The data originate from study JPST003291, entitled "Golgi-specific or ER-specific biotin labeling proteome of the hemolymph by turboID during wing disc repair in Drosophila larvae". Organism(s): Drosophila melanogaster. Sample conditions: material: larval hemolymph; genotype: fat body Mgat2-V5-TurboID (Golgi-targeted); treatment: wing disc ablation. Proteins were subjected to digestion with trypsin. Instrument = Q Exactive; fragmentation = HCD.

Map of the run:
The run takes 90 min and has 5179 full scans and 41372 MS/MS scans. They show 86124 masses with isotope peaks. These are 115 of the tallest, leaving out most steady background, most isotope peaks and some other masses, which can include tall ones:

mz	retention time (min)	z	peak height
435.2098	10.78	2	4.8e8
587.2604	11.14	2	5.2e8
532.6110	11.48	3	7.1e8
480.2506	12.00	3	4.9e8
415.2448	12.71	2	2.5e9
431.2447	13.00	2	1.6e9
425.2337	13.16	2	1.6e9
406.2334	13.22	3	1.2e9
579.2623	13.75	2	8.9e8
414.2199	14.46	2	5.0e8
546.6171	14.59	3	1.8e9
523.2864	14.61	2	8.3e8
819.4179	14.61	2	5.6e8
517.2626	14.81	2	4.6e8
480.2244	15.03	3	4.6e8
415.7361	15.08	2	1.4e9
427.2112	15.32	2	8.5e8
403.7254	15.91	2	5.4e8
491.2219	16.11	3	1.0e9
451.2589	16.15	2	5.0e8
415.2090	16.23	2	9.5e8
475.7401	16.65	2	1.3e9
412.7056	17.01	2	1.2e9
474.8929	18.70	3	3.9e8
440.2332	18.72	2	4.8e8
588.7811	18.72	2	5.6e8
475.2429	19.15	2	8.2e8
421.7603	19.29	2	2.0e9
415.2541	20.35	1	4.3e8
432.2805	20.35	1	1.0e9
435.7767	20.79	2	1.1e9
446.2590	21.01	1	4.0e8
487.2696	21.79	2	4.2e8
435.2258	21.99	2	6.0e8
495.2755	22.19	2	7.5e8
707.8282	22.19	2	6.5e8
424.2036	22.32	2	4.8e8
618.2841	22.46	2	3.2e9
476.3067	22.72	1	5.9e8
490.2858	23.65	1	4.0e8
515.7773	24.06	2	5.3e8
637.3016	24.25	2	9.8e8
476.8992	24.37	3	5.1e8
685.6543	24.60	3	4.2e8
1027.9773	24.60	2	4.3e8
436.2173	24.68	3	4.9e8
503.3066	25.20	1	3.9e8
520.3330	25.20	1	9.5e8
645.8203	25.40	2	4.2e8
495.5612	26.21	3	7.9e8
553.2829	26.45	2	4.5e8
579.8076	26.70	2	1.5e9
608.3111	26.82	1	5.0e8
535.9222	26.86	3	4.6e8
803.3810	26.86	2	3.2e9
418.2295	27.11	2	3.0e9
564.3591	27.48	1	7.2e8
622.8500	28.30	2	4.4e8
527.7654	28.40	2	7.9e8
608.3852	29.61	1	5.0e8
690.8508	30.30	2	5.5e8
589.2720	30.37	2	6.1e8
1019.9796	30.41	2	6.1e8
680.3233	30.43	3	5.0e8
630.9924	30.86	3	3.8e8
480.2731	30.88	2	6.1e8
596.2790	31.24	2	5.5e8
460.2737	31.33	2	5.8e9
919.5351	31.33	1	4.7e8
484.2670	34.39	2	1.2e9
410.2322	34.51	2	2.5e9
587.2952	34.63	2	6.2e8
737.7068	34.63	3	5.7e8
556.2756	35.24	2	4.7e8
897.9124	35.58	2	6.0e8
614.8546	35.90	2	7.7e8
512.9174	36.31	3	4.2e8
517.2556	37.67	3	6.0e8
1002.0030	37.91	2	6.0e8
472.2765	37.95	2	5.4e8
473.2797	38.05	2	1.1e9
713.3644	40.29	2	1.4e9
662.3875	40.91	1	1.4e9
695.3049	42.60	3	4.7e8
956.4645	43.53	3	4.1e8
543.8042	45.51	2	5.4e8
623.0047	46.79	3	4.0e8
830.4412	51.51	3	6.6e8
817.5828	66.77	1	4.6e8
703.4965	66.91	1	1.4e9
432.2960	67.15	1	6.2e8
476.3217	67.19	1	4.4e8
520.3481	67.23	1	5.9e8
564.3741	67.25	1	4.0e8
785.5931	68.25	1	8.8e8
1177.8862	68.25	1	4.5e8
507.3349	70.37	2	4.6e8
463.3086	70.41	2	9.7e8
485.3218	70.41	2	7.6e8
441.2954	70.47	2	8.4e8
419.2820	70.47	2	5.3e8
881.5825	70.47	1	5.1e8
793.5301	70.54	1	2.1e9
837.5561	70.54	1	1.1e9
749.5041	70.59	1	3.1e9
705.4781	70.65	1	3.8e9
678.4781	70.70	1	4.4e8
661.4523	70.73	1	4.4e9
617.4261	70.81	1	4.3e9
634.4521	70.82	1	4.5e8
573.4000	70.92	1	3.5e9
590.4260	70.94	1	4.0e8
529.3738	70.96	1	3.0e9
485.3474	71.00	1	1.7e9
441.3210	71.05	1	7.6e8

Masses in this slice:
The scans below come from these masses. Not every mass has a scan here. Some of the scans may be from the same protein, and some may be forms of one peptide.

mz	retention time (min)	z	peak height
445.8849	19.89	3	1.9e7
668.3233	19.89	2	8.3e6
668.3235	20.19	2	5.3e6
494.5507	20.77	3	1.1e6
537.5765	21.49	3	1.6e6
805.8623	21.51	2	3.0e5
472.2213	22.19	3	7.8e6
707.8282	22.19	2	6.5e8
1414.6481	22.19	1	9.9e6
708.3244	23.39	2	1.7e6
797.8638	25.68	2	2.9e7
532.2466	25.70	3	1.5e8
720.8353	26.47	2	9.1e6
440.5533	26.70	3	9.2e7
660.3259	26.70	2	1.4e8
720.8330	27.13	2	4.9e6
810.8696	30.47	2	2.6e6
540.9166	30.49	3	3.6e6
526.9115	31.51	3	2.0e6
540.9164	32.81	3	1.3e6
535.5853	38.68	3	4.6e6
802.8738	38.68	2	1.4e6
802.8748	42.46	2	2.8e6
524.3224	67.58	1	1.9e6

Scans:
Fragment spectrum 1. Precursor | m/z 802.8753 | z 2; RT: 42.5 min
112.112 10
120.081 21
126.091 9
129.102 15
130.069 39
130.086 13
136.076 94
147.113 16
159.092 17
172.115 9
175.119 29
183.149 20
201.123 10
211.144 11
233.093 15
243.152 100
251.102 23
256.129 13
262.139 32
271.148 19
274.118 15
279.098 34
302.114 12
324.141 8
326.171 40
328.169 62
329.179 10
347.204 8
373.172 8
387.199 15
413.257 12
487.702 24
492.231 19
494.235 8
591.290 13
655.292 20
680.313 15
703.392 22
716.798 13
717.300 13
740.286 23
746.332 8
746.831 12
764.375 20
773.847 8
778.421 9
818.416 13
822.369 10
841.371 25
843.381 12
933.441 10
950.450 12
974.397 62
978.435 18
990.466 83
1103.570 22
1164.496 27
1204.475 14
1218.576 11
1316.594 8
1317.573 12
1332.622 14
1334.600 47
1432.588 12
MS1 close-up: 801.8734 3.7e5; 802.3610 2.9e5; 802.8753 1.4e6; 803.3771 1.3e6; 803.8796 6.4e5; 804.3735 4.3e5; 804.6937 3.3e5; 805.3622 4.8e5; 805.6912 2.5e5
Peak identities: none
Peptide call: unidentified

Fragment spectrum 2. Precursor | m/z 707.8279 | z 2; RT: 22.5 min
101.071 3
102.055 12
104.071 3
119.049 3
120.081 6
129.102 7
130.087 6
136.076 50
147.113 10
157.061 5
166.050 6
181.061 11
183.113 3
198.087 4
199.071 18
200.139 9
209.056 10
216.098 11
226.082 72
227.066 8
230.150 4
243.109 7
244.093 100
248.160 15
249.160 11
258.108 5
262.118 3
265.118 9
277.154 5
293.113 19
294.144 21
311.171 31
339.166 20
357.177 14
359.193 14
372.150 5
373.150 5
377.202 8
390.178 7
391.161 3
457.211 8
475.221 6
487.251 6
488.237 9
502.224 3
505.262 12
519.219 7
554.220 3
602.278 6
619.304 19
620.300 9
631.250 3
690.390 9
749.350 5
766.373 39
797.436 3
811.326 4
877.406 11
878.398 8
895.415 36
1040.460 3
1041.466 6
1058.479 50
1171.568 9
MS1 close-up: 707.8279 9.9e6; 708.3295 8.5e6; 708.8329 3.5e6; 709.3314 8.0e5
Peak identities: immonium Q (101.071), a1 (102.055), immonium F (120.081), y1-H2O (129.102), y1-NH3 (130.087), immonium Y (136.076), y1 (147.113), a2 (216.098), b2-H2O (226.082), b2-NH3 (227.066), y2-H2O (230.150), int(NQ) (243.109), b2 (244.093), y2 (248.160), int(IY-CO) (249.160), int(QE) (258.108), int(FN) (262.118), int(YE-CO) (265.118), int(IY) (277.154), int(YE) (293.113), b3-H2O (339.166), b3 (357.177), y3-H2O (359.193), int(NQE) (372.150), int(EFN-H2O) (373.150), y3 (377.202), int(FNQ) (390.178), int(EFN) (391.161), y4-H2O (487.251), y4-NH3 (488.237), b4-H2O (502.224), y4 (505.262), int(EFNQ) (519.219), int(YEFN) (554.220), y5-NH3 (602.278), y5 (619.304), y6-NH3 (749.350), y6 (766.373), y7-H2O (877.406), y7 (895.415), y8-H2O (1040.460), y8 (1058.479), y9 (1171.568)
Peptide call: ENIYEFNQETK [99%]

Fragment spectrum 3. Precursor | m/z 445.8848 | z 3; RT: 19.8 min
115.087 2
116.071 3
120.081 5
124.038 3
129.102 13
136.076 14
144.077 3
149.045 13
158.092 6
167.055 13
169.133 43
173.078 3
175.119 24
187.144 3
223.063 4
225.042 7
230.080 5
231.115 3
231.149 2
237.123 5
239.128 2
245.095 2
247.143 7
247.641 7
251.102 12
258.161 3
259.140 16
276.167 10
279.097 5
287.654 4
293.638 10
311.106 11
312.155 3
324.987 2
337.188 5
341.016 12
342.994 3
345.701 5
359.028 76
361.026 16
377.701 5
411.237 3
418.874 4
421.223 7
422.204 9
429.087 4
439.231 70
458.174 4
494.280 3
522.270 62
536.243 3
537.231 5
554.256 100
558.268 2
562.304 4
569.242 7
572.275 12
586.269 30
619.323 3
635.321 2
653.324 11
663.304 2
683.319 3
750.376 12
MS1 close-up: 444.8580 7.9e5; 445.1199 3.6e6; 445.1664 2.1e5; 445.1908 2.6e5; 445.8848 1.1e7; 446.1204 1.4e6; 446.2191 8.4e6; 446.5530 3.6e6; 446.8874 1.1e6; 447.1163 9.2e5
Peak identities: immonium F (120.081), immonium Y (136.076), y1-NH3 (158.092), y1 (175.119), int(M(+15.99)P) (245.095), int(DY-CO) (251.102), b2-H2O (258.161), b2 (276.167), int(DY) (279.097), b4++ (293.638), int(YM(+15.99)) (311.106), int(PVD) (312.155), a3 (411.237), b3-H2O (421.223), b3-NH3 (422.204), b3 (439.231), int(FYM(+15.99)) (458.174), b4-CH4SO (522.270), y4-H2O (536.243), y4-NH3 (537.231), y4 (554.256), b4-NH3 (569.242), b4 (586.269), b5-CH4SO (619.323), y5 (653.324), b5 (683.319), y6 (750.376)
Peptide call: KFYM(+15.99)PVDYTR [99%]

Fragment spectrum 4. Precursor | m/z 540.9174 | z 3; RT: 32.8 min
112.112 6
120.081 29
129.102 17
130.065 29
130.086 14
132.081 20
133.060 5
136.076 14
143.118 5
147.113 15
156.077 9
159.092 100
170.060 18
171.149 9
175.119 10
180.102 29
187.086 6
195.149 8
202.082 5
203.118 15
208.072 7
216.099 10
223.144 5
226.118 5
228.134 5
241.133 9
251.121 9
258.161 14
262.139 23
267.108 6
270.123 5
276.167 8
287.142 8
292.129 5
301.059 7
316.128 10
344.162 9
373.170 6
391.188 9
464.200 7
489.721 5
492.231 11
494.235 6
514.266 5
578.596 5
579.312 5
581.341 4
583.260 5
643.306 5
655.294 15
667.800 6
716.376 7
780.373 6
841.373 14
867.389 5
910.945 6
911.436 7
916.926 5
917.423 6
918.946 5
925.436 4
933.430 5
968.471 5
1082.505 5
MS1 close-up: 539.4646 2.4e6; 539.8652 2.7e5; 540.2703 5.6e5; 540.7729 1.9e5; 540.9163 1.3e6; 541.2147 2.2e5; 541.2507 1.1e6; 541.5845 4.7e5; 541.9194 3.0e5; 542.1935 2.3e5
Peak identities: a1 (112.112), y1-H2O (129.102), y1-NH3 (130.086), immonium Y (136.076), y1 (147.113), immonium W (159.092), y3-H2O++ (187.086), b2-CH4SO (223.144), int(GLG) (228.134), y2 (262.139), int(EH) (267.108), b2 (287.142), b3 (344.162), y3-H2O (373.170), y3 (391.188), y7++ (489.721), y4 (492.231), b5 (514.266), b6-CH4SO (579.312), b6 (643.306), y5 (655.294), y11++ (667.800), b7-CH4SO (716.376), b7 (780.373), y6 (841.373)
Peptide call: (+26.02)-LM(+15.99)GLGEHWYTEDK [90%]

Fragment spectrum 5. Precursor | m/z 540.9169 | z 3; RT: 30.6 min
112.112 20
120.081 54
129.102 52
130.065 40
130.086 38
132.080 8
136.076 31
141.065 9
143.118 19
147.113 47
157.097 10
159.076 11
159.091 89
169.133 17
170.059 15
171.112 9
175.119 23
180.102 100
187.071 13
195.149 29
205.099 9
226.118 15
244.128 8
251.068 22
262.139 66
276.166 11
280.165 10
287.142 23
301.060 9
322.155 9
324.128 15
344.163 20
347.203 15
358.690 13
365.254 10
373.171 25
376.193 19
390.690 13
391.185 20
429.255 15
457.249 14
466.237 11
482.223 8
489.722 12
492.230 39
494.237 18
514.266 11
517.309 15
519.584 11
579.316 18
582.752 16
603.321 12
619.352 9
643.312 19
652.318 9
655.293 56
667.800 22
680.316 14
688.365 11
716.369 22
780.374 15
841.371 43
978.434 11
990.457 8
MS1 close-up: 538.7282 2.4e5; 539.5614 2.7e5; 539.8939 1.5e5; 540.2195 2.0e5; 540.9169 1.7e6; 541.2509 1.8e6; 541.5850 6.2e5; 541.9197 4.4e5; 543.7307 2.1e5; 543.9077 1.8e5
The same precursor as scan 4, but 2 min earlier. Shared peaks include scan 4's y1, y2, y3, y4, y5, y6, y7++ and y11++.
Peak identities: a1 (112.112), y1-H2O (129.102), y1-NH3 (130.086), immonium Y (136.076), int(GL-CO) (143.118), y1 (147.113), int(GE-CO) (159.076), immonium W (159.091), int(GL) (171.112), int(GE) (187.071), y2-H2O (244.128), y2 (262.139), b3-CH4SO (280.165), b2 (287.142), int(GEH) (324.128), b3 (344.163), y3-H2O (373.171), b7++ (390.690), y3 (391.185), a4 (429.255), b4 (457.249), y7++ (489.722), y4 (492.230), b5 (514.266), precursor-CH4SO+++ (519.584), b6-CH4SO (579.316), y9++ (582.752), b6 (643.312), y5 (655.293), y11++ (667.800), b11++ (680.316), b7-CH4SO (716.369), b7 (780.374), y6 (841.371), y7 (978.434)
Peptide call: (+26.02)-LM(+15.99)GLGEHWYTEDK [90%]

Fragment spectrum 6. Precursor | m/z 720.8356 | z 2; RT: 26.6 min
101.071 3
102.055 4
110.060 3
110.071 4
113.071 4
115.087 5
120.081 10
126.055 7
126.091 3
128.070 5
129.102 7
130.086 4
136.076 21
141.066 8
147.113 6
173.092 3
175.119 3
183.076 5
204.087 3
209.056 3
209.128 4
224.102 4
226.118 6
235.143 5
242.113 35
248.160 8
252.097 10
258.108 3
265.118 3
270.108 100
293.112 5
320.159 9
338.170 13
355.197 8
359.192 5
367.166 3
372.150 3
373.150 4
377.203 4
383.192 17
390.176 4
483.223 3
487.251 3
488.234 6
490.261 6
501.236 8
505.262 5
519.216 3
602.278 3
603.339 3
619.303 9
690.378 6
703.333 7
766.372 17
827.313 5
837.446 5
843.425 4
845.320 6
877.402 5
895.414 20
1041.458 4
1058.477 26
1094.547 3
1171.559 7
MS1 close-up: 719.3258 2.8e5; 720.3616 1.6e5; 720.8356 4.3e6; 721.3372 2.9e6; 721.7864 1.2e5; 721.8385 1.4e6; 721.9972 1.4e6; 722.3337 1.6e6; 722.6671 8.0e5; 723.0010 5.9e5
Compared with scan 2, the neutral mass is about 26.02 Da heavier. Shared peaks include that scan's y2, y3, y4, y5, y6, y7, y8 and y9. Moved by the same mass: that scan's b2 to 270.108, b3 to 383.192.
Peak identities: immonium Q (101.071), immonium E (102.055), immonium F (120.081), a1 (128.070), y1-H2O (129.102), y1-NH3 (130.086), immonium Y (136.076), y1 (147.113), a2 (242.113), y2 (248.160), b2-H2O (252.097), int(QE) (258.108), int(YE-CO) (265.118), b2 (270.108), int(YE) (293.112), a3 (355.197), y3-H2O (359.192), int(NQE) (372.150), y3 (377.203), b3 (383.192), int(FNQ) (390.176), y4-H2O (487.251), y4-NH3 (488.234), y4 (505.262), int(EFNQ) (519.216), y5-NH3 (602.278), y5 (619.303), y6 (766.372), y7-H2O (877.402), y7 (895.414), y8-NH3 (1041.458), y8 (1058.477), y9 (1171.559)
Peptide call: (+26.02)-ENIYEFNQETK [90%]

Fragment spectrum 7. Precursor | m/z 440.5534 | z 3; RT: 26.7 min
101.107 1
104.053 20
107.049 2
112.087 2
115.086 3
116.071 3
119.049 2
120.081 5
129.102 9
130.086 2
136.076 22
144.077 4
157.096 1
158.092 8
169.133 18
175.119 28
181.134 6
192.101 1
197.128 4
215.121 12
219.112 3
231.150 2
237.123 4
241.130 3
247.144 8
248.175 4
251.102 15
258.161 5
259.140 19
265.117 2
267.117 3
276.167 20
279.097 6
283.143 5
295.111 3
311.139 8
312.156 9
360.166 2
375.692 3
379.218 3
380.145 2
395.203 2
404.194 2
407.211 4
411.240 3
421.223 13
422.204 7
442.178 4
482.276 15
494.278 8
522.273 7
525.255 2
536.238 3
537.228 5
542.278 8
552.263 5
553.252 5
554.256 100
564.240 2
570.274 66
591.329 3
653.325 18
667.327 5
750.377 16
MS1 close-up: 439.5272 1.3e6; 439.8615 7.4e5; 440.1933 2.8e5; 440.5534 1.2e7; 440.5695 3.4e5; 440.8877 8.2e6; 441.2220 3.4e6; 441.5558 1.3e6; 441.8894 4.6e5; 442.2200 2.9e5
Compared with scan 3, the neutral mass is about 15.99 Da lighter. Recurring here: scan 3's b2, y1, y4, y5 and y6. Shifted by that mass: scan 3's b4 to 570.274, b5 to 667.327.
Peak identities: a1 (101.107), immonium M (104.053), immonium R-NH3 (112.087), immonium F (120.081), immonium Y (136.076), y1-NH3 (158.092), int(PV-CO) (169.133), y1 (175.119), int(PV) (197.128), int(YT-CO) (237.123), a2 (248.175), int(DY-CO) (251.102), b2-H2O (258.161), b2-NH3 (259.140), int(YT) (265.117), int(YM-CO) (267.117), b2 (276.167), int(DY) (279.097), int(FY-CO) (283.143), int(YM) (295.111), int(FY) (311.139), int(PVD) (312.156), y6++ (375.692), int(DYT) (380.145), a3 (411.240), b3-H2O (421.223), b3-NH3 (422.204), int(FYM) (442.178), y4-NH3 (537.228), a4 (542.278), b4-H2O (552.263), b4-NH3 (553.252), y4 (554.256), b4 (570.274), y5 (653.325), b5 (667.327), y6 (750.377)
Peptide call: KFYMPVDYTR [99%]

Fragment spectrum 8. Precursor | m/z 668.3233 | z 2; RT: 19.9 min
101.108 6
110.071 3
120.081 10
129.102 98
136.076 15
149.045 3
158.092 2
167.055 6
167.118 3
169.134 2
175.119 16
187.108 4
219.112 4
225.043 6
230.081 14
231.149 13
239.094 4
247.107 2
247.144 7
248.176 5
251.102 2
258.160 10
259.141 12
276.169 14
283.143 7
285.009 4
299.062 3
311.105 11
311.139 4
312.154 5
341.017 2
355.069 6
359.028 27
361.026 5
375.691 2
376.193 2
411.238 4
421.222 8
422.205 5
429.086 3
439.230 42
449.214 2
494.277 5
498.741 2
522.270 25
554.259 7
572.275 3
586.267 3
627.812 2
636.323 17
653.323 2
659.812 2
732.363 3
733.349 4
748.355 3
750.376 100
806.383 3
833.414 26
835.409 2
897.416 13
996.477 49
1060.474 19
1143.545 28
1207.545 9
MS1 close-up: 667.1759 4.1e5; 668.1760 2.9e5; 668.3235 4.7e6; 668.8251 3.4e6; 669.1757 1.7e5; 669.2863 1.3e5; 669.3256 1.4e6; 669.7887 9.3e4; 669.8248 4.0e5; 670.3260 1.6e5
The same neutral mass as scan 3, at another charge and at about the same time. Recurring here: scan 3's b2, b3, b4, y1, y4, y5 and y6.
Peak identities: a1 (101.108), immonium F (120.081), immonium Y (136.076), y1-NH3 (158.092), y1 (175.119), a2 (248.176), b2-H2O (258.160), b2-NH3 (259.141), b2 (276.169), int(FY-CO) (283.143), int(YM(+15.99)) (311.105), int(FY) (311.139), int(PVD) (312.154), y6++ (375.691), a3 (411.238), b3-H2O (421.222), b3-NH3 (422.205), b3 (439.230), b7++ (449.214), b4-CH4SO (522.270), y4 (554.259), b4 (586.267), precursor-CH4SO++ (636.323), y5 (653.323), precursor-NH3++ (659.812), y6-H2O (732.363), y6-NH3 (733.349), y6 (750.376), y7-CH4SO (833.414), b7 (897.416), y8-CH4SO (996.477), b8 (1060.474), y9-CH4SO (1143.545), y9 (1207.545)
Peptide call: KFYM(+15.99)PVDYTR [99%]

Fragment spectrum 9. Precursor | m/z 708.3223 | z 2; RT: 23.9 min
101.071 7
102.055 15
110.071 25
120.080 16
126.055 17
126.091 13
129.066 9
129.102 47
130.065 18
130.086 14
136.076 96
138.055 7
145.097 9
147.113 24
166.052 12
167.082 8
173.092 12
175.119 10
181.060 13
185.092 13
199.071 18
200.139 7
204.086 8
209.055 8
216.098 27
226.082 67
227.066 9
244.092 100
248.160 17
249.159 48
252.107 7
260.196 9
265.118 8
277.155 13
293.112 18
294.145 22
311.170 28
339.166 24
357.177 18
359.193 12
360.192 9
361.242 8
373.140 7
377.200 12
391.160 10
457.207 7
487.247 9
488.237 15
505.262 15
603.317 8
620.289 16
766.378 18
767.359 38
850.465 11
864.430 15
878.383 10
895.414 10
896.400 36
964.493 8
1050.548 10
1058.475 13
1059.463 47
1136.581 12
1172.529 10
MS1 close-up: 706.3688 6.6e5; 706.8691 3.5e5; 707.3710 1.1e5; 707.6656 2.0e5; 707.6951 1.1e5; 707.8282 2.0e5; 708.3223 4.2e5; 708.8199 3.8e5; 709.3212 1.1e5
Relative to scan 2, this peptide measures about 0.99 Da heavier. Shared peaks include that scan's b2, b3, y1, y2, y3 and y4. Shifted by that mass: that scan's y5 to 620.289, y6 to 767.359, y7 to 896.400, y8 to 1059.463.
Peak identities: immonium Q (101.071), a1 (102.055), immonium F (120.080), y1-H2O (129.102), y1-NH3 (130.086), immonium Y (136.076), y1 (147.113), a2 (216.098), b2-H2O (226.082), b2-NH3 (227.066), b2 (244.092), y2 (248.160), int(IY-CO) (249.159), int(YE-CO) (265.118), int(IY) (277.155), int(YE) (293.112), b3-H2O (339.166), b3 (357.177), y3-H2O (359.193), y3 (377.200), int(FN(+0.98)Q) (391.160), y4-H2O (487.247), y4-NH3 (488.237), y4 (505.262), y5 (620.289), y6 (767.359), y7-H2O (878.383), y7 (896.400), y8 (1059.463)
Peptide call: ENIYEFN(+0.98)QETK [99%]

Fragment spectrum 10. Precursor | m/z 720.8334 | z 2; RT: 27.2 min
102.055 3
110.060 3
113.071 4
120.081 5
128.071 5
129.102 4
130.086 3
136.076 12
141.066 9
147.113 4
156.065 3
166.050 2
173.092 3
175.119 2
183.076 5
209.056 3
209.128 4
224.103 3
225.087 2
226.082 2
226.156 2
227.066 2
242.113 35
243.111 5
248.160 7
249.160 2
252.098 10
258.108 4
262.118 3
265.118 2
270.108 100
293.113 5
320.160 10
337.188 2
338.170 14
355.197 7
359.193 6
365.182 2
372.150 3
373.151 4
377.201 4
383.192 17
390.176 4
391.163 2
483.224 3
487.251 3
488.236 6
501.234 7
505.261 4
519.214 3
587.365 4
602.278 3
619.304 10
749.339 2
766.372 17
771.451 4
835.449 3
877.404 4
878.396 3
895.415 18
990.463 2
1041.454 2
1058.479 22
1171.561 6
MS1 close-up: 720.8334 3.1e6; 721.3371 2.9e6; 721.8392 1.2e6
Same precursor as scan 6. Shared peaks include that scan's y2, y3, y4, y5, y6, y7, y8 and y9.
Peak identities: immonium E (102.055), immonium F (120.081), a1 (128.071), y1-H2O (129.102), y1-NH3 (130.086), immonium Y (136.076), y1 (147.113), b1 (156.065), a2 (242.113), int(NQ) (243.111), y2 (248.160), b2-H2O (252.098), int(QE) (258.108), int(FN) (262.118), int(YE-CO) (265.118), b2 (270.108), int(YE) (293.113), a3 (355.197), y3-H2O (359.193), b3-H2O (365.182), int(NQE) (372.150), int(EFN-H2O) (373.151), y3 (377.201), b3 (383.192), int(FNQ) (390.176), int(EFN) (391.163), y4-H2O (487.251), y4-NH3 (488.236), y4 (505.261), y5-NH3 (602.278), y5 (619.304), y6-NH3 (749.339), y6 (766.372), y7-H2O (877.404), y7-NH3 (878.396), y7 (895.415), y8-NH3 (1041.454), y8 (1058.479), y9 (1171.561)
Peptide call: (+26.02)-ENIYEFNQETK [90%]

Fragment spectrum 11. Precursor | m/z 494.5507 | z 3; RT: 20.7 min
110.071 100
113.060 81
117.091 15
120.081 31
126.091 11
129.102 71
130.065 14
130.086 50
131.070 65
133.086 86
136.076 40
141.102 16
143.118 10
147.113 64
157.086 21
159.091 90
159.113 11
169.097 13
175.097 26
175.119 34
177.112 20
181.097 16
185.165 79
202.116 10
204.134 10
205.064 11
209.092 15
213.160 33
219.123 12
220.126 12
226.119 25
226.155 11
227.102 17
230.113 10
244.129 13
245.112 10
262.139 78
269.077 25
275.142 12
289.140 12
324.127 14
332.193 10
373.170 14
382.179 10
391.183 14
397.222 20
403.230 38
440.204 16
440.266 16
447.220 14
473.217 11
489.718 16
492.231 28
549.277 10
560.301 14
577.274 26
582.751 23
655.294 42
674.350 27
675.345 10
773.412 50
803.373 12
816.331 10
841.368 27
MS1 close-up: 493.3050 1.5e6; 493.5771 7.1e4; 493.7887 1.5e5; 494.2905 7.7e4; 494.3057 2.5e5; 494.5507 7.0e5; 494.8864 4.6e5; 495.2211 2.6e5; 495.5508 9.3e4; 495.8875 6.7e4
Compared with scan 5, this peptide measures about 139.10 Da lighter. Recurring here: that scan's y1, y2, y3, y4, y5, y6, y7++ and y9++. Shifted by that mass: that scan's b3 to 205.064 (b2 here).
Peak identities: immonium H (110.071), y1-H2O (129.102), y1-NH3 (130.086), immonium Y (136.076), y1 (147.113), immonium W (159.091), b2 (205.064), y2-H2O (244.129), y2-NH3 (245.112), y2 (262.139), y3-H2O (373.170), y3 (391.183), precursor-CH4SO+++ (473.217), y7++ (489.718), y4 (492.231), b6-CH4SO (577.274), y9++ (582.751), y5 (655.294), y6 (841.368)
Peptide call: M(+15.99)GLGEHWYTEDK [99%]

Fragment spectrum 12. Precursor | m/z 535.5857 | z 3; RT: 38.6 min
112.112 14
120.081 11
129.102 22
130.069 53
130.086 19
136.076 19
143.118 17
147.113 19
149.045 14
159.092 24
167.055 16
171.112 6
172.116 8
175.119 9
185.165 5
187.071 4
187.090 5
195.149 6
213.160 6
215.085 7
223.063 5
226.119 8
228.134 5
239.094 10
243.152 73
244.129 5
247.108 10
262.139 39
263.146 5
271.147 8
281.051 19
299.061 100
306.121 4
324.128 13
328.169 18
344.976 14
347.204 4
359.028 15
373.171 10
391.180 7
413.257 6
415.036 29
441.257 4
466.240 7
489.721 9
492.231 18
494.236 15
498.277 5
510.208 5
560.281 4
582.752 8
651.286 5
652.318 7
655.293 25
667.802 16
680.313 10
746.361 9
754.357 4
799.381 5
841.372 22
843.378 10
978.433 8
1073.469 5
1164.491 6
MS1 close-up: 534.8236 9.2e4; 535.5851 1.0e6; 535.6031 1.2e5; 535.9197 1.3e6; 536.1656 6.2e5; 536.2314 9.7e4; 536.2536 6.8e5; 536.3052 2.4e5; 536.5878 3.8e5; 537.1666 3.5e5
Compared with scan 5, the neutral mass is about 15.99 Da lighter. The peaks in common include that scan's y3, y4, y5, y6, y7, y7++, y9++ and y11++. Moved by the same mass: that scan's b2 to 271.147, b3 to 328.169, b4 to 441.257, b5 to 498.277.
Peak identities: a1 (112.112), y1-H2O (129.102), y1-NH3 (130.086), immonium Y (136.076), int(GL-CO) (143.118), y1 (147.113), immonium W (159.092), int(GL) (171.112), int(GE) (187.071), y3-H2O++ (187.090), int(GLG) (228.134), a2 (243.152), y2-H2O (244.129), y2 (262.139), b2 (271.147), int(GEH-H2O) (306.121), int(GEH) (324.128), b3 (328.169), y3-H2O (373.171), y3 (391.180), a4 (413.257), b4 (441.257), y7++ (489.721), y4 (492.231), b5 (498.277), int(GEHW) (510.208), y9++ (582.752), y5 (655.293), y11++ (667.802), b7-H2O (746.361), y6 (841.372), y7 (978.433), y9 (1164.491)
Peptide call: (+26.02)-LMGLGEHWYTEDK [90%]

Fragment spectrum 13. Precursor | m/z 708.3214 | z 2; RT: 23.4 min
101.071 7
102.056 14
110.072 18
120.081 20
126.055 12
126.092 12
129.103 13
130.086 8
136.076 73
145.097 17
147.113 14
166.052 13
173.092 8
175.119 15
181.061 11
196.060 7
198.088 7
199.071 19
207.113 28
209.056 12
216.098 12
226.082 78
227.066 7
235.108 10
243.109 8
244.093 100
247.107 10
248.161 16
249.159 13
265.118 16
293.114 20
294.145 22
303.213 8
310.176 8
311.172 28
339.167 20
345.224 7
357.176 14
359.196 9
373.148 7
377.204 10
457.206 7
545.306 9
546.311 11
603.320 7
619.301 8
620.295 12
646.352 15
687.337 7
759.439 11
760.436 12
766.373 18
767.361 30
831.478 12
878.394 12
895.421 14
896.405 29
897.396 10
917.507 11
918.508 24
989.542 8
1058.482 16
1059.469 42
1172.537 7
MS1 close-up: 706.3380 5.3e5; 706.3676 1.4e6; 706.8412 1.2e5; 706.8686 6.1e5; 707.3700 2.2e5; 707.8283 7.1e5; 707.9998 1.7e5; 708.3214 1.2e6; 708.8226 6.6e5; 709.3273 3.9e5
Same precursor as scan 9 and at about the same time. Shared peaks include scan 9's b3, y1, y2, y3, y5, y6, y7 and y8.
Peak identities: immonium Q (101.071), a1 (102.056), immonium F (120.081), y1-H2O (129.103), y1-NH3 (130.086), immonium Y (136.076), y1 (147.113), a2 (216.098), b2-H2O (226.082), b2-NH3 (227.066), b2 (244.093), y2 (248.161), int(YE-CO) (265.118), int(YE) (293.114), b3-H2O (339.167), b3 (357.176), y3-H2O (359.196), y3 (377.204), y5 (620.295), y6 (767.361), y7-H2O (878.394), y7 (896.405), y8 (1059.469), y9 (1172.537)
Peptide call: ENIYEFN(+0.98)QETK [50%]; ENIYEFNQ(+0.98)ETK [45%]

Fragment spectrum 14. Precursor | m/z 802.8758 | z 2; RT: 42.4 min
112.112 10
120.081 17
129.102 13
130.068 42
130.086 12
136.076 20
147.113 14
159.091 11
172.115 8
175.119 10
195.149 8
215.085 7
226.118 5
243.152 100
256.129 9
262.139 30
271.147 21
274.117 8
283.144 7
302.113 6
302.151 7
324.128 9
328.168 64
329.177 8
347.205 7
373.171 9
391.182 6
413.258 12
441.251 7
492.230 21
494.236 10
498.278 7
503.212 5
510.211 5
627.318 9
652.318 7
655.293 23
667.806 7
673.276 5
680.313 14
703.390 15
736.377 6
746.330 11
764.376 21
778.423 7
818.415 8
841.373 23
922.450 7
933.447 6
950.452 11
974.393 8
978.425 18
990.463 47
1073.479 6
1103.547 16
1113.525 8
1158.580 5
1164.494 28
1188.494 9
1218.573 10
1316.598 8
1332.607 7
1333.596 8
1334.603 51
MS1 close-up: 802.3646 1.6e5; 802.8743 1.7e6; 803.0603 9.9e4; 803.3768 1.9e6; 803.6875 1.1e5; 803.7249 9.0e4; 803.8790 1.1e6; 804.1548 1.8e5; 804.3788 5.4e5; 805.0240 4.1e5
The same neutral mass as scan 12, at another charge, but 4 min later. Shared peaks include that scan's y2, y3, y4, y5, y6, y7, y9 and y11++.
Peak identities: a1 (112.112), y1-H2O (129.102), y1-NH3 (130.086), immonium Y (136.076), y1 (147.113), immonium W (159.091), a2 (243.152), y2 (262.139), b2 (271.147), int(MGL) (302.151), int(GEH) (324.128), b3 (328.168), y3-H2O (373.171), y3 (391.182), a4 (413.258), b4 (441.251), y4 (492.230), b5 (498.278), int(GEHW) (510.211), b6 (627.318), y5 (655.293), y11++ (667.806), a7 (736.377), b7 (764.376), y6 (841.373), b8 (950.452), y7 (978.425), b9 (1113.525), y9 (1164.494), y11-H2O (1316.598), y11 (1334.603)
Peptide call: (+26.02)-LMGLGEHWYTEDK [55%]

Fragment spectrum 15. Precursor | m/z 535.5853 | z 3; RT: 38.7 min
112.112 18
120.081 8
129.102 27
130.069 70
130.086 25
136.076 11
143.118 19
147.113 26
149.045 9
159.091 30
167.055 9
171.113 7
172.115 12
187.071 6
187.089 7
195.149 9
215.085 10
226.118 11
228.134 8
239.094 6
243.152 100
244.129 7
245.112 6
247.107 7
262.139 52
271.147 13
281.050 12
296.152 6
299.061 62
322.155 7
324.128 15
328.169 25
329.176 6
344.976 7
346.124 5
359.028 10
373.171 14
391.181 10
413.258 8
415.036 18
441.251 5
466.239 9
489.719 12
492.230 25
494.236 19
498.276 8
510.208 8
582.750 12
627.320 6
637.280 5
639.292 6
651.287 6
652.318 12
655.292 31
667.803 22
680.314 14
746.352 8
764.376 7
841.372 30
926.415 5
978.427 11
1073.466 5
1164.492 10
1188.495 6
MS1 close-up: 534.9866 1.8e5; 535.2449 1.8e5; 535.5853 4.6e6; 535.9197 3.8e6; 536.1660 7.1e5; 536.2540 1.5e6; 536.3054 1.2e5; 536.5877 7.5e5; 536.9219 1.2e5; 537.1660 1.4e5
The same precursor as scan 12 and at about the same time. Shared peaks include that scan's y4, y5, y6, y7, y7++, y9, y9++ and y11++.
Peak identities: a1 (112.112), y1-H2O (129.102), y1-NH3 (130.086), immonium Y (136.076), int(GL-CO) (143.118), y1 (147.113), immonium W (159.091), int(GL) (171.113), int(GE) (187.071), y3-H2O++ (187.089), int(GLG) (228.134), a2 (243.152), y2-H2O (244.129), y2-NH3 (245.112), y2 (262.139), b2 (271.147), int(GEH) (324.128), b3 (328.169), int(TED) (346.124), y3-H2O (373.171), y3 (391.181), a4 (413.258), b4 (441.251), y7++ (489.719), y4 (492.230), b5 (498.276), int(GEHW) (510.208), y9++ (582.750), b6 (627.320), y5-H2O (637.280), y10++ (639.292), y5 (655.292), y11++ (667.803), b7 (764.376), y6 (841.372), y7 (978.427), y9 (1164.492)
Peptide call: (+26.02)-LMGLGEHWYTEDK [90%]

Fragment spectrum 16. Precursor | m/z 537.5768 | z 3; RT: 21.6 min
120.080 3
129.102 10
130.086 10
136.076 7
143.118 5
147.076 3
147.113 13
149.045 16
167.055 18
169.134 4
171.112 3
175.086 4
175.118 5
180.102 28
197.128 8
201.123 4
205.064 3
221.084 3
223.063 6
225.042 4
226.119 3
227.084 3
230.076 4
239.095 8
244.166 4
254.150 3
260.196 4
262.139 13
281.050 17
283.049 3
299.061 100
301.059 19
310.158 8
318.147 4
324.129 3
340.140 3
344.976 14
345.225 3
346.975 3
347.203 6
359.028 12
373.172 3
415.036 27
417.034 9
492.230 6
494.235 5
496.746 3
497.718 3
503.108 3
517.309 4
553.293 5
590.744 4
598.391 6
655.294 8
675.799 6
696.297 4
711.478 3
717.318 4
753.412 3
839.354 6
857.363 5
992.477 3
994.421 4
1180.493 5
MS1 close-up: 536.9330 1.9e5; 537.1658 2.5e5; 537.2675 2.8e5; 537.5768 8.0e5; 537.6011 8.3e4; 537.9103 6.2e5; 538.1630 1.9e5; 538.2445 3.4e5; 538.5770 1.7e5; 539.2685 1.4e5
Relative to scan 5, the neutral mass is about 10.02 Da lighter. The peaks in common include that scan's y1, y2, y4 and y5.
Peak identities: y1-H2O (129.102), y1-NH3 (130.086), immonium Y (136.076), y1 (147.113), b2-CH4SO (197.128), b3-CH4SO (254.150), y2 (262.139), b3 (318.147), y3-H2O (373.172), y4 (492.230), y7++ (497.718), b6-CH4SO (553.293), y9++ (590.744), y5 (655.294), y11++ (675.799), y6-H2O (839.354), y6 (857.363), y7 (994.421), y9 (1180.493)
Peptide call: LM(+15.99)GLGEHW(+15.99)YTEDK [90%]

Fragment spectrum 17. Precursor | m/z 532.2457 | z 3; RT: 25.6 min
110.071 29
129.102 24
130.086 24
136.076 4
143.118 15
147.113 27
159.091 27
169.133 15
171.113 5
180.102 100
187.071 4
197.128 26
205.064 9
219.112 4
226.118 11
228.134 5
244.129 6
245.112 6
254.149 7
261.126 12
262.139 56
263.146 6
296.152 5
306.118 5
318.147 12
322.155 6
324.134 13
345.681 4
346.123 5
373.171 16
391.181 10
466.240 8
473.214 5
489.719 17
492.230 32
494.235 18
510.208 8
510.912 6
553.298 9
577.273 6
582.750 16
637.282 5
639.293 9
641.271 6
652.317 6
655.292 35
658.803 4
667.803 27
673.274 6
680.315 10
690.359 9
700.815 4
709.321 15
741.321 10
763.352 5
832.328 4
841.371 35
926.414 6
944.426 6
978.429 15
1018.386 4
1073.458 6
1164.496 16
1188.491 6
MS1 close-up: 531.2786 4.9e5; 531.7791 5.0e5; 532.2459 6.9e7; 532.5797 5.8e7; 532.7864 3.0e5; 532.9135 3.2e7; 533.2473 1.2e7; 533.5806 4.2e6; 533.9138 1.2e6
Against scan 16, the neutral mass is about 15.99 Da lighter. The peaks in common include that scan's b3, y1, y2, y4 and y5. Shifted by that mass, divided by the ion's charge: that scan's y6 to 841.371, y7 to 978.429, y7++ to 489.719, y9 to 1164.496, y9++ to 582.750.
Peak identities: immonium H (110.071), y1-H2O (129.102), y1-NH3 (130.086), immonium Y (136.076), int(GL-CO) (143.118), y1 (147.113), immonium W (159.091), int(GL) (171.113), int(GE) (187.071), b2-CH4SO (197.128), int(M(+15.99)G) (205.064), int(GLG) (228.134), y2-H2O (244.129), y2-NH3 (245.112), b3-CH4SO (254.149), b2 (261.126), y2 (262.139), b3 (318.147), int(TED) (346.123), y3-H2O (373.171), y3 (391.181), y7++ (489.719), y4 (492.230), int(GEHW) (510.208), precursor-CH4SO+++ (510.912), b6-CH4SO (553.298), y9++ (582.750), y5-H2O (637.282), y10++ (639.293), y5 (655.292), y11-H2O++ (658.803), y11++ (667.803), b7-CH4SO (690.359), y12-CH4SO++ (709.321), y12++ (741.321), y6 (841.371), y7 (978.429), y9 (1164.496)
Peptide call: LM(+15.99)GLGEHWYTEDK [99%]

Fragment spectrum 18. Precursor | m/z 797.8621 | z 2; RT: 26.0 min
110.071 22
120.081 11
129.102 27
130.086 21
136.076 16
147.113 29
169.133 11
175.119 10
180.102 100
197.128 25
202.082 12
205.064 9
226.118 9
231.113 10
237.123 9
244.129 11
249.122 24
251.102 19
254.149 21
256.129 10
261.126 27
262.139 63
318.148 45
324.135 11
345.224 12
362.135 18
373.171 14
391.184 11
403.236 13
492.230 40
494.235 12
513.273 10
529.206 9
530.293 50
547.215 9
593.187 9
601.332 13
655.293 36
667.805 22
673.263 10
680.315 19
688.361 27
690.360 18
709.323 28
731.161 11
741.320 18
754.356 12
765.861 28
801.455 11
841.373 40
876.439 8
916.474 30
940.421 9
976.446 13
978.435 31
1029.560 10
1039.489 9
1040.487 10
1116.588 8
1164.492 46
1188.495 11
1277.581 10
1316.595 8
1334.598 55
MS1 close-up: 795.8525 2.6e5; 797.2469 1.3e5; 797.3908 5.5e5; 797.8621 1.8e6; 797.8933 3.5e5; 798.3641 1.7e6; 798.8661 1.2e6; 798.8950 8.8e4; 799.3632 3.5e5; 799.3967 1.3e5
Same neutral mass as scan 17, at another charge and at about the same time. Shared peaks include scan 17's y3, y4, y5, y6, y7, y9, y11++ and y12++.
Peak identities: immonium H (110.071), y1-H2O (129.102), y1-NH3 (130.086), immonium Y (136.076), y1 (147.113), b2-CH4SO (197.128), int(M(+15.99)G) (205.064), y2-H2O (244.129), b3-CH4SO (254.149), b2 (261.126), y2 (262.139), b3 (318.148), y3-H2O (373.171), y3 (391.184), y4 (492.230), y5 (655.293), y11++ (667.805), b7-CH4SO (690.360), y12-CH4SO++ (709.323), y12++ (741.320), b7 (754.356), precursor-CH4SO++ (765.861), y6 (841.373), b8-CH4SO (876.439), y7 (978.435), y9 (1164.492), y10 (1277.581), y11-H2O (1316.595), y11 (1334.598)
Peptide call: LM(+15.99)GLGEHWYTEDK [99%]

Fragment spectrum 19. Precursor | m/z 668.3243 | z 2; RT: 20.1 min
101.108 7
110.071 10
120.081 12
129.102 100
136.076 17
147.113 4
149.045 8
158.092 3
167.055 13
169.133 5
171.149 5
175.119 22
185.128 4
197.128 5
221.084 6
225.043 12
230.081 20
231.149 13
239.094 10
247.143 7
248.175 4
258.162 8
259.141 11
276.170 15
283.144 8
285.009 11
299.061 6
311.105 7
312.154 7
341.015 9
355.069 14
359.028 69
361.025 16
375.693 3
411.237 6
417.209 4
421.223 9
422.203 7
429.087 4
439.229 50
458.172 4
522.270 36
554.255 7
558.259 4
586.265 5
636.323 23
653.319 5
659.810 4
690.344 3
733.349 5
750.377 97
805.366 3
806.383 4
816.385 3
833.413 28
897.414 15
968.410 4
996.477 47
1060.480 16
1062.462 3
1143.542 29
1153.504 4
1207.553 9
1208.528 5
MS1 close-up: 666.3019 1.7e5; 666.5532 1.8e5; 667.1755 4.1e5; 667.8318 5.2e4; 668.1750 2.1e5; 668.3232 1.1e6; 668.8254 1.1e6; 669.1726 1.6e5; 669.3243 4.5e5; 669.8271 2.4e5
The same neutral mass as scan 3, in a different charge state and at about the same time. Recurring here: that scan's b2, b3, b4, y1, y4, y5 and y6.
Peak identities: a1 (101.108), immonium F (120.081), immonium Y (136.076), y1-NH3 (158.092), y1 (175.119), a2 (248.175), b2-H2O (258.162), b2-NH3 (259.141), b2 (276.170), int(PVD) (312.154), y6++ (375.693), a3 (411.237), b3-H2O (421.223), b3-NH3 (422.203), b3 (439.229), int(FYM(+15.99)) (458.172), b4-CH4SO (522.270), y4 (554.255), b4 (586.265), precursor-CH4SO++ (636.323), y5 (653.319), precursor-NH3++ (659.810), y6-NH3 (733.349), y6 (750.377), y7-CH4SO (833.413), b7 (897.414), y8-CH4SO (996.477), b8 (1060.480), y9-CH4SO (1143.542), y9 (1207.553)
Peptide call: KFYM(+15.99)PVDYTR [99%]

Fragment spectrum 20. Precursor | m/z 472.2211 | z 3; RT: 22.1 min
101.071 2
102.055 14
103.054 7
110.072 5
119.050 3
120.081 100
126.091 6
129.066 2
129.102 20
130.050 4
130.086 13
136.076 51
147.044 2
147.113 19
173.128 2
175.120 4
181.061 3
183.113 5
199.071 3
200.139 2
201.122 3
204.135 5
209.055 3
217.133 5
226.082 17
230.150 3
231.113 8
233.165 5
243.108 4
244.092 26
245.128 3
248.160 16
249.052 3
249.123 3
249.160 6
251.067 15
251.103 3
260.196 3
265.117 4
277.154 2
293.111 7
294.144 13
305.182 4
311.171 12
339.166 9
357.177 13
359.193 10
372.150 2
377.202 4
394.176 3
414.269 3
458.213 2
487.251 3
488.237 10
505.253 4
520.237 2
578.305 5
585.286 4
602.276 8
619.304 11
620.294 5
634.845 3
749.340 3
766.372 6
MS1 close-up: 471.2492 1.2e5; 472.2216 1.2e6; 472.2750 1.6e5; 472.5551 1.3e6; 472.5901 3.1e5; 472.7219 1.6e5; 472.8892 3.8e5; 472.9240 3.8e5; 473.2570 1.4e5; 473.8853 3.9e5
Same neutral mass as scan 2, in a different charge state and at about the same time. Shared peaks include that scan's b2, b3, y1, y2, y3, y5 and y6.
Peak identities: immonium Q (101.071), a1 (102.055), immonium F (120.081), y1-H2O (129.102), y1-NH3 (130.086), immonium Y (136.076), y1 (147.113), b2-H2O (226.082), y2-H2O (230.150), int(NQ) (243.108), b2 (244.092), y2 (248.160), int(IY-CO) (249.160), int(YE-CO) (265.117), int(IY) (277.154), int(YE) (293.111), b3-H2O (339.166), b3 (357.177), y3-H2O (359.193), int(NQE) (372.150), y3 (377.202), y4-H2O (487.251), y4-NH3 (488.237), b4 (520.237), y5-NH3 (602.276), y5 (619.304), y6-NH3 (749.340), y6 (766.372)
Peptide call: ENIYEFNQETK [99%]

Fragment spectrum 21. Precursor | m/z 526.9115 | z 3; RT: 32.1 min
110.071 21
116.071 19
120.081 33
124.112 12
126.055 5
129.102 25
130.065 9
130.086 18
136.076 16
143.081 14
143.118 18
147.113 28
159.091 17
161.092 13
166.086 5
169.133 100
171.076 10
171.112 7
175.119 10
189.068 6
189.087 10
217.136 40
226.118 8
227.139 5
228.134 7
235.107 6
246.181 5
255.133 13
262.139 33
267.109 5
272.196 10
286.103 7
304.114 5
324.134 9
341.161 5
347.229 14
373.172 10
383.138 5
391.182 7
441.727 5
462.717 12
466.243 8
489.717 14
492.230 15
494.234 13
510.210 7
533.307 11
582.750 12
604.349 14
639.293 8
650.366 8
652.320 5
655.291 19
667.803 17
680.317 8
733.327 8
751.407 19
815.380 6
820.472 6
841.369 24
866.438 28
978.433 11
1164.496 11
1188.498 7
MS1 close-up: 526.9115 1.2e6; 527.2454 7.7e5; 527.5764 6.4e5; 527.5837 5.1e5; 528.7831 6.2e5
Against scan 18, the neutral mass is about 16.00 Da lighter. The peaks in common include that scan's y2, y3, y4, y5, y6, y7, y9 and y11++. Moved by the same mass, divided by the ion's charge: scan 18's y12++ to 733.327.
Peak identities: immonium H (110.071), y1-H2O (129.102), y1-NH3 (130.086), immonium Y (136.076), y1 (147.113), immonium W (159.091), a2 (217.136), int(GLG) (228.134), y2 (262.139), y3-H2O (373.172), y3 (391.182), b8++ (462.717), y7++ (489.717), y4 (492.230), int(GEHW) (510.210), y9++ (582.750), y10++ (639.293), y5 (655.291), y11++ (667.803), y12++ (733.327), y6 (841.369), y7 (978.433), y9 (1164.496)
Peptide call: LMGLGEHWYTEDK [99%]

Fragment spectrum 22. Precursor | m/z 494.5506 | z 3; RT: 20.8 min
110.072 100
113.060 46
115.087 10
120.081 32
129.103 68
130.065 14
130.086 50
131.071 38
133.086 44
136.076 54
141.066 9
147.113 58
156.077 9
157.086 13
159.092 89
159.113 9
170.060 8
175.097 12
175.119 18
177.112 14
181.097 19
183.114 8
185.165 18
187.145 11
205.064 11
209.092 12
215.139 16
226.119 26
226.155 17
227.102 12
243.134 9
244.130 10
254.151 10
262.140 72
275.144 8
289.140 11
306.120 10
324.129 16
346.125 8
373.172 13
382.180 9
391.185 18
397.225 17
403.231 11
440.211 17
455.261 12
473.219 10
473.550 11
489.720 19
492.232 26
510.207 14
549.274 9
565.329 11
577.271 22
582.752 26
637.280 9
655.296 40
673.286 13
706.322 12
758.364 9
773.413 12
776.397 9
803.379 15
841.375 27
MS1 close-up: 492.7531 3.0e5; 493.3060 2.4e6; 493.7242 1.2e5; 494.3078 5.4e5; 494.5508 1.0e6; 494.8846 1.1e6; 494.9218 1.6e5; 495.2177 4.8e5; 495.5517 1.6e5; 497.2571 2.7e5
Same precursor as scan 11 and at about the same time. Shared peaks include that scan's y1, y2, y3, y4, y5, y6, y7++ and y9++.
Peak identities: immonium H (110.072), y1-H2O (129.103), y1-NH3 (130.086), immonium Y (136.076), b2-CH4SO (141.066), y1 (147.113), immonium W (159.092), b2 (205.064), y2-H2O (244.130), b3-CH4SO (254.151), y2 (262.140), int(GEH-H2O) (306.120), int(GEH) (324.129), int(TED) (346.125), y3-H2O (373.172), y3 (391.185), precursor-CH4SO+++ (473.219), precursor-CH4SO+++ isotope (473.550), y7++ (489.720), y4 (492.232), b6-CH4SO (577.271), y9++ (582.752), y5-H2O (637.280), y5 (655.296), y6 (841.375)
Peptide call: M(+15.99)GLGEHWYTEDK [99%]

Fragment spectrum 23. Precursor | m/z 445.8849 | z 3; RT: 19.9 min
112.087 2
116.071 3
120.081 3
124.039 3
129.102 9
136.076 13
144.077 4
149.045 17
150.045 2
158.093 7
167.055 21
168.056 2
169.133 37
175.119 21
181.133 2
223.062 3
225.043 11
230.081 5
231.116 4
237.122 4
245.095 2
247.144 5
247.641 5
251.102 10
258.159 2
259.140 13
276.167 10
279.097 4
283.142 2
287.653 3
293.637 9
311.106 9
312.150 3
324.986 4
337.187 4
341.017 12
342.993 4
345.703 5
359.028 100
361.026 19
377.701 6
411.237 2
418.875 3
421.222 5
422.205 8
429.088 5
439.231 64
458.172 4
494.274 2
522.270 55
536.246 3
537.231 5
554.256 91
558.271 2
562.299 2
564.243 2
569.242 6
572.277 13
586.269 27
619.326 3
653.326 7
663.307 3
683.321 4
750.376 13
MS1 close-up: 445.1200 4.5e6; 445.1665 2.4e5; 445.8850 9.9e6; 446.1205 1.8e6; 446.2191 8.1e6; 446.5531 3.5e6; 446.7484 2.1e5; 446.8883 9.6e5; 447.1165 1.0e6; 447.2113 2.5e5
Same precursor as scan 3 and at about the same time. Shared peaks include that scan's b3, b4, b4++, b5, y1, y4, y5 and y6.
Peak identities: immonium R-NH3 (112.087), immonium F (120.081), immonium Y (136.076), y1-NH3 (158.093), y1 (175.119), int(M(+15.99)P) (245.095), int(DY-CO) (251.102), b2-H2O (258.159), b2 (276.167), int(DY) (279.097), b4++ (293.637), int(YM(+15.99)) (311.106), a3 (411.237), b3-H2O (421.222), b3-NH3 (422.205), b3 (439.231), int(FYM(+15.99)) (458.172), b4-CH4SO (522.270), y4-H2O (536.246), y4-NH3 (537.231), y4 (554.256), a4 (558.271), b4-NH3 (569.242), b4 (586.269), b5-CH4SO (619.326), y5 (653.326), b5 (683.321), y6 (750.376)
Peptide call: KFYM(+15.99)PVDYTR [99%]

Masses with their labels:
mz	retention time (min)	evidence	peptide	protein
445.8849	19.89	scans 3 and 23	KFYM(+15.99)PVDYTR	Lsp1beta (or a close relative)
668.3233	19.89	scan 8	KFYM(+15.99)PVDYTR	Lsp1beta (or a close relative)
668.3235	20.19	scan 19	KFYM(+15.99)PVDYTR	Lsp1beta (or a close relative)
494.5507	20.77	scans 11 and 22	M(+15.99)GLGEHWYTEDK	Lsp1beta
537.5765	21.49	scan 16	LM(+15.99)GLGEHW(+15.99)YTEDK	Lsp1beta
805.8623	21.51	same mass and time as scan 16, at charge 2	LM(+15.99)GLGEHW(+15.99)YTEDK	Lsp1beta
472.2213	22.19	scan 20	ENIYEFNQETK	Lsp1beta
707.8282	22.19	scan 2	ENIYEFNQETK	Lsp1beta
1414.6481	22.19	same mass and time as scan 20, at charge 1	ENIYEFNQETK	Lsp1beta
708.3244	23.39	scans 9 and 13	ENIYEFN(+0.98)QETK	Lsp1beta
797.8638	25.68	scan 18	LM(+15.99)GLGEHWYTEDK	Lsp1beta
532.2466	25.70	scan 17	LM(+15.99)GLGEHWYTEDK	Lsp1beta
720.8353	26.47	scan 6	(+26.02)-ENIYEFNQETK	Lsp1beta
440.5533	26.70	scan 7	KFYMPVDYTR	Lsp1beta (or a close relative)
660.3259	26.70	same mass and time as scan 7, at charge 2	KFYMPVDYTR	Lsp1beta (or a close relative)
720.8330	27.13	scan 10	(+26.02)-ENIYEFNQETK	Lsp1beta
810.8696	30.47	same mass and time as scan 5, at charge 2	(+26.02)-LM(+15.99)GLGEHWYTEDK	Lsp1beta
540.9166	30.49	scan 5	(+26.02)-LM(+15.99)GLGEHWYTEDK	Lsp1beta
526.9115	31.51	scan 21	LMGLGEHWYTEDK	Lsp1beta
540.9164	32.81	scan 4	(+26.02)-LM(+15.99)GLGEHWYTEDK	Lsp1beta
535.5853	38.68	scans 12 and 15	(+26.02)-LMGLGEHWYTEDK	Lsp1beta
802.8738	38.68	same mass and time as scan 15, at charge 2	(+26.02)-LMGLGEHWYTEDK	Lsp1beta
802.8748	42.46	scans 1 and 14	(+26.02)-LMGLGEHWYTEDK (uncertain)	Lsp1beta, if the peptide is right
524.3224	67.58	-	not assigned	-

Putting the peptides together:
- Scans 2, 3, 4, 5, 6, 7, 8, 9, 10, 11, 12, 13, 15, 16, 17, 18, 19, 20, 21, 22 and 23: 4 peptides of Larval serum protein 1 beta chain (Lsp1beta, P11996). These scans cover residues 230-242, 247-257 and 267-276 of its 789 residues. 1 of the peptides could also come from a close relative. Scan 14 may belong here too.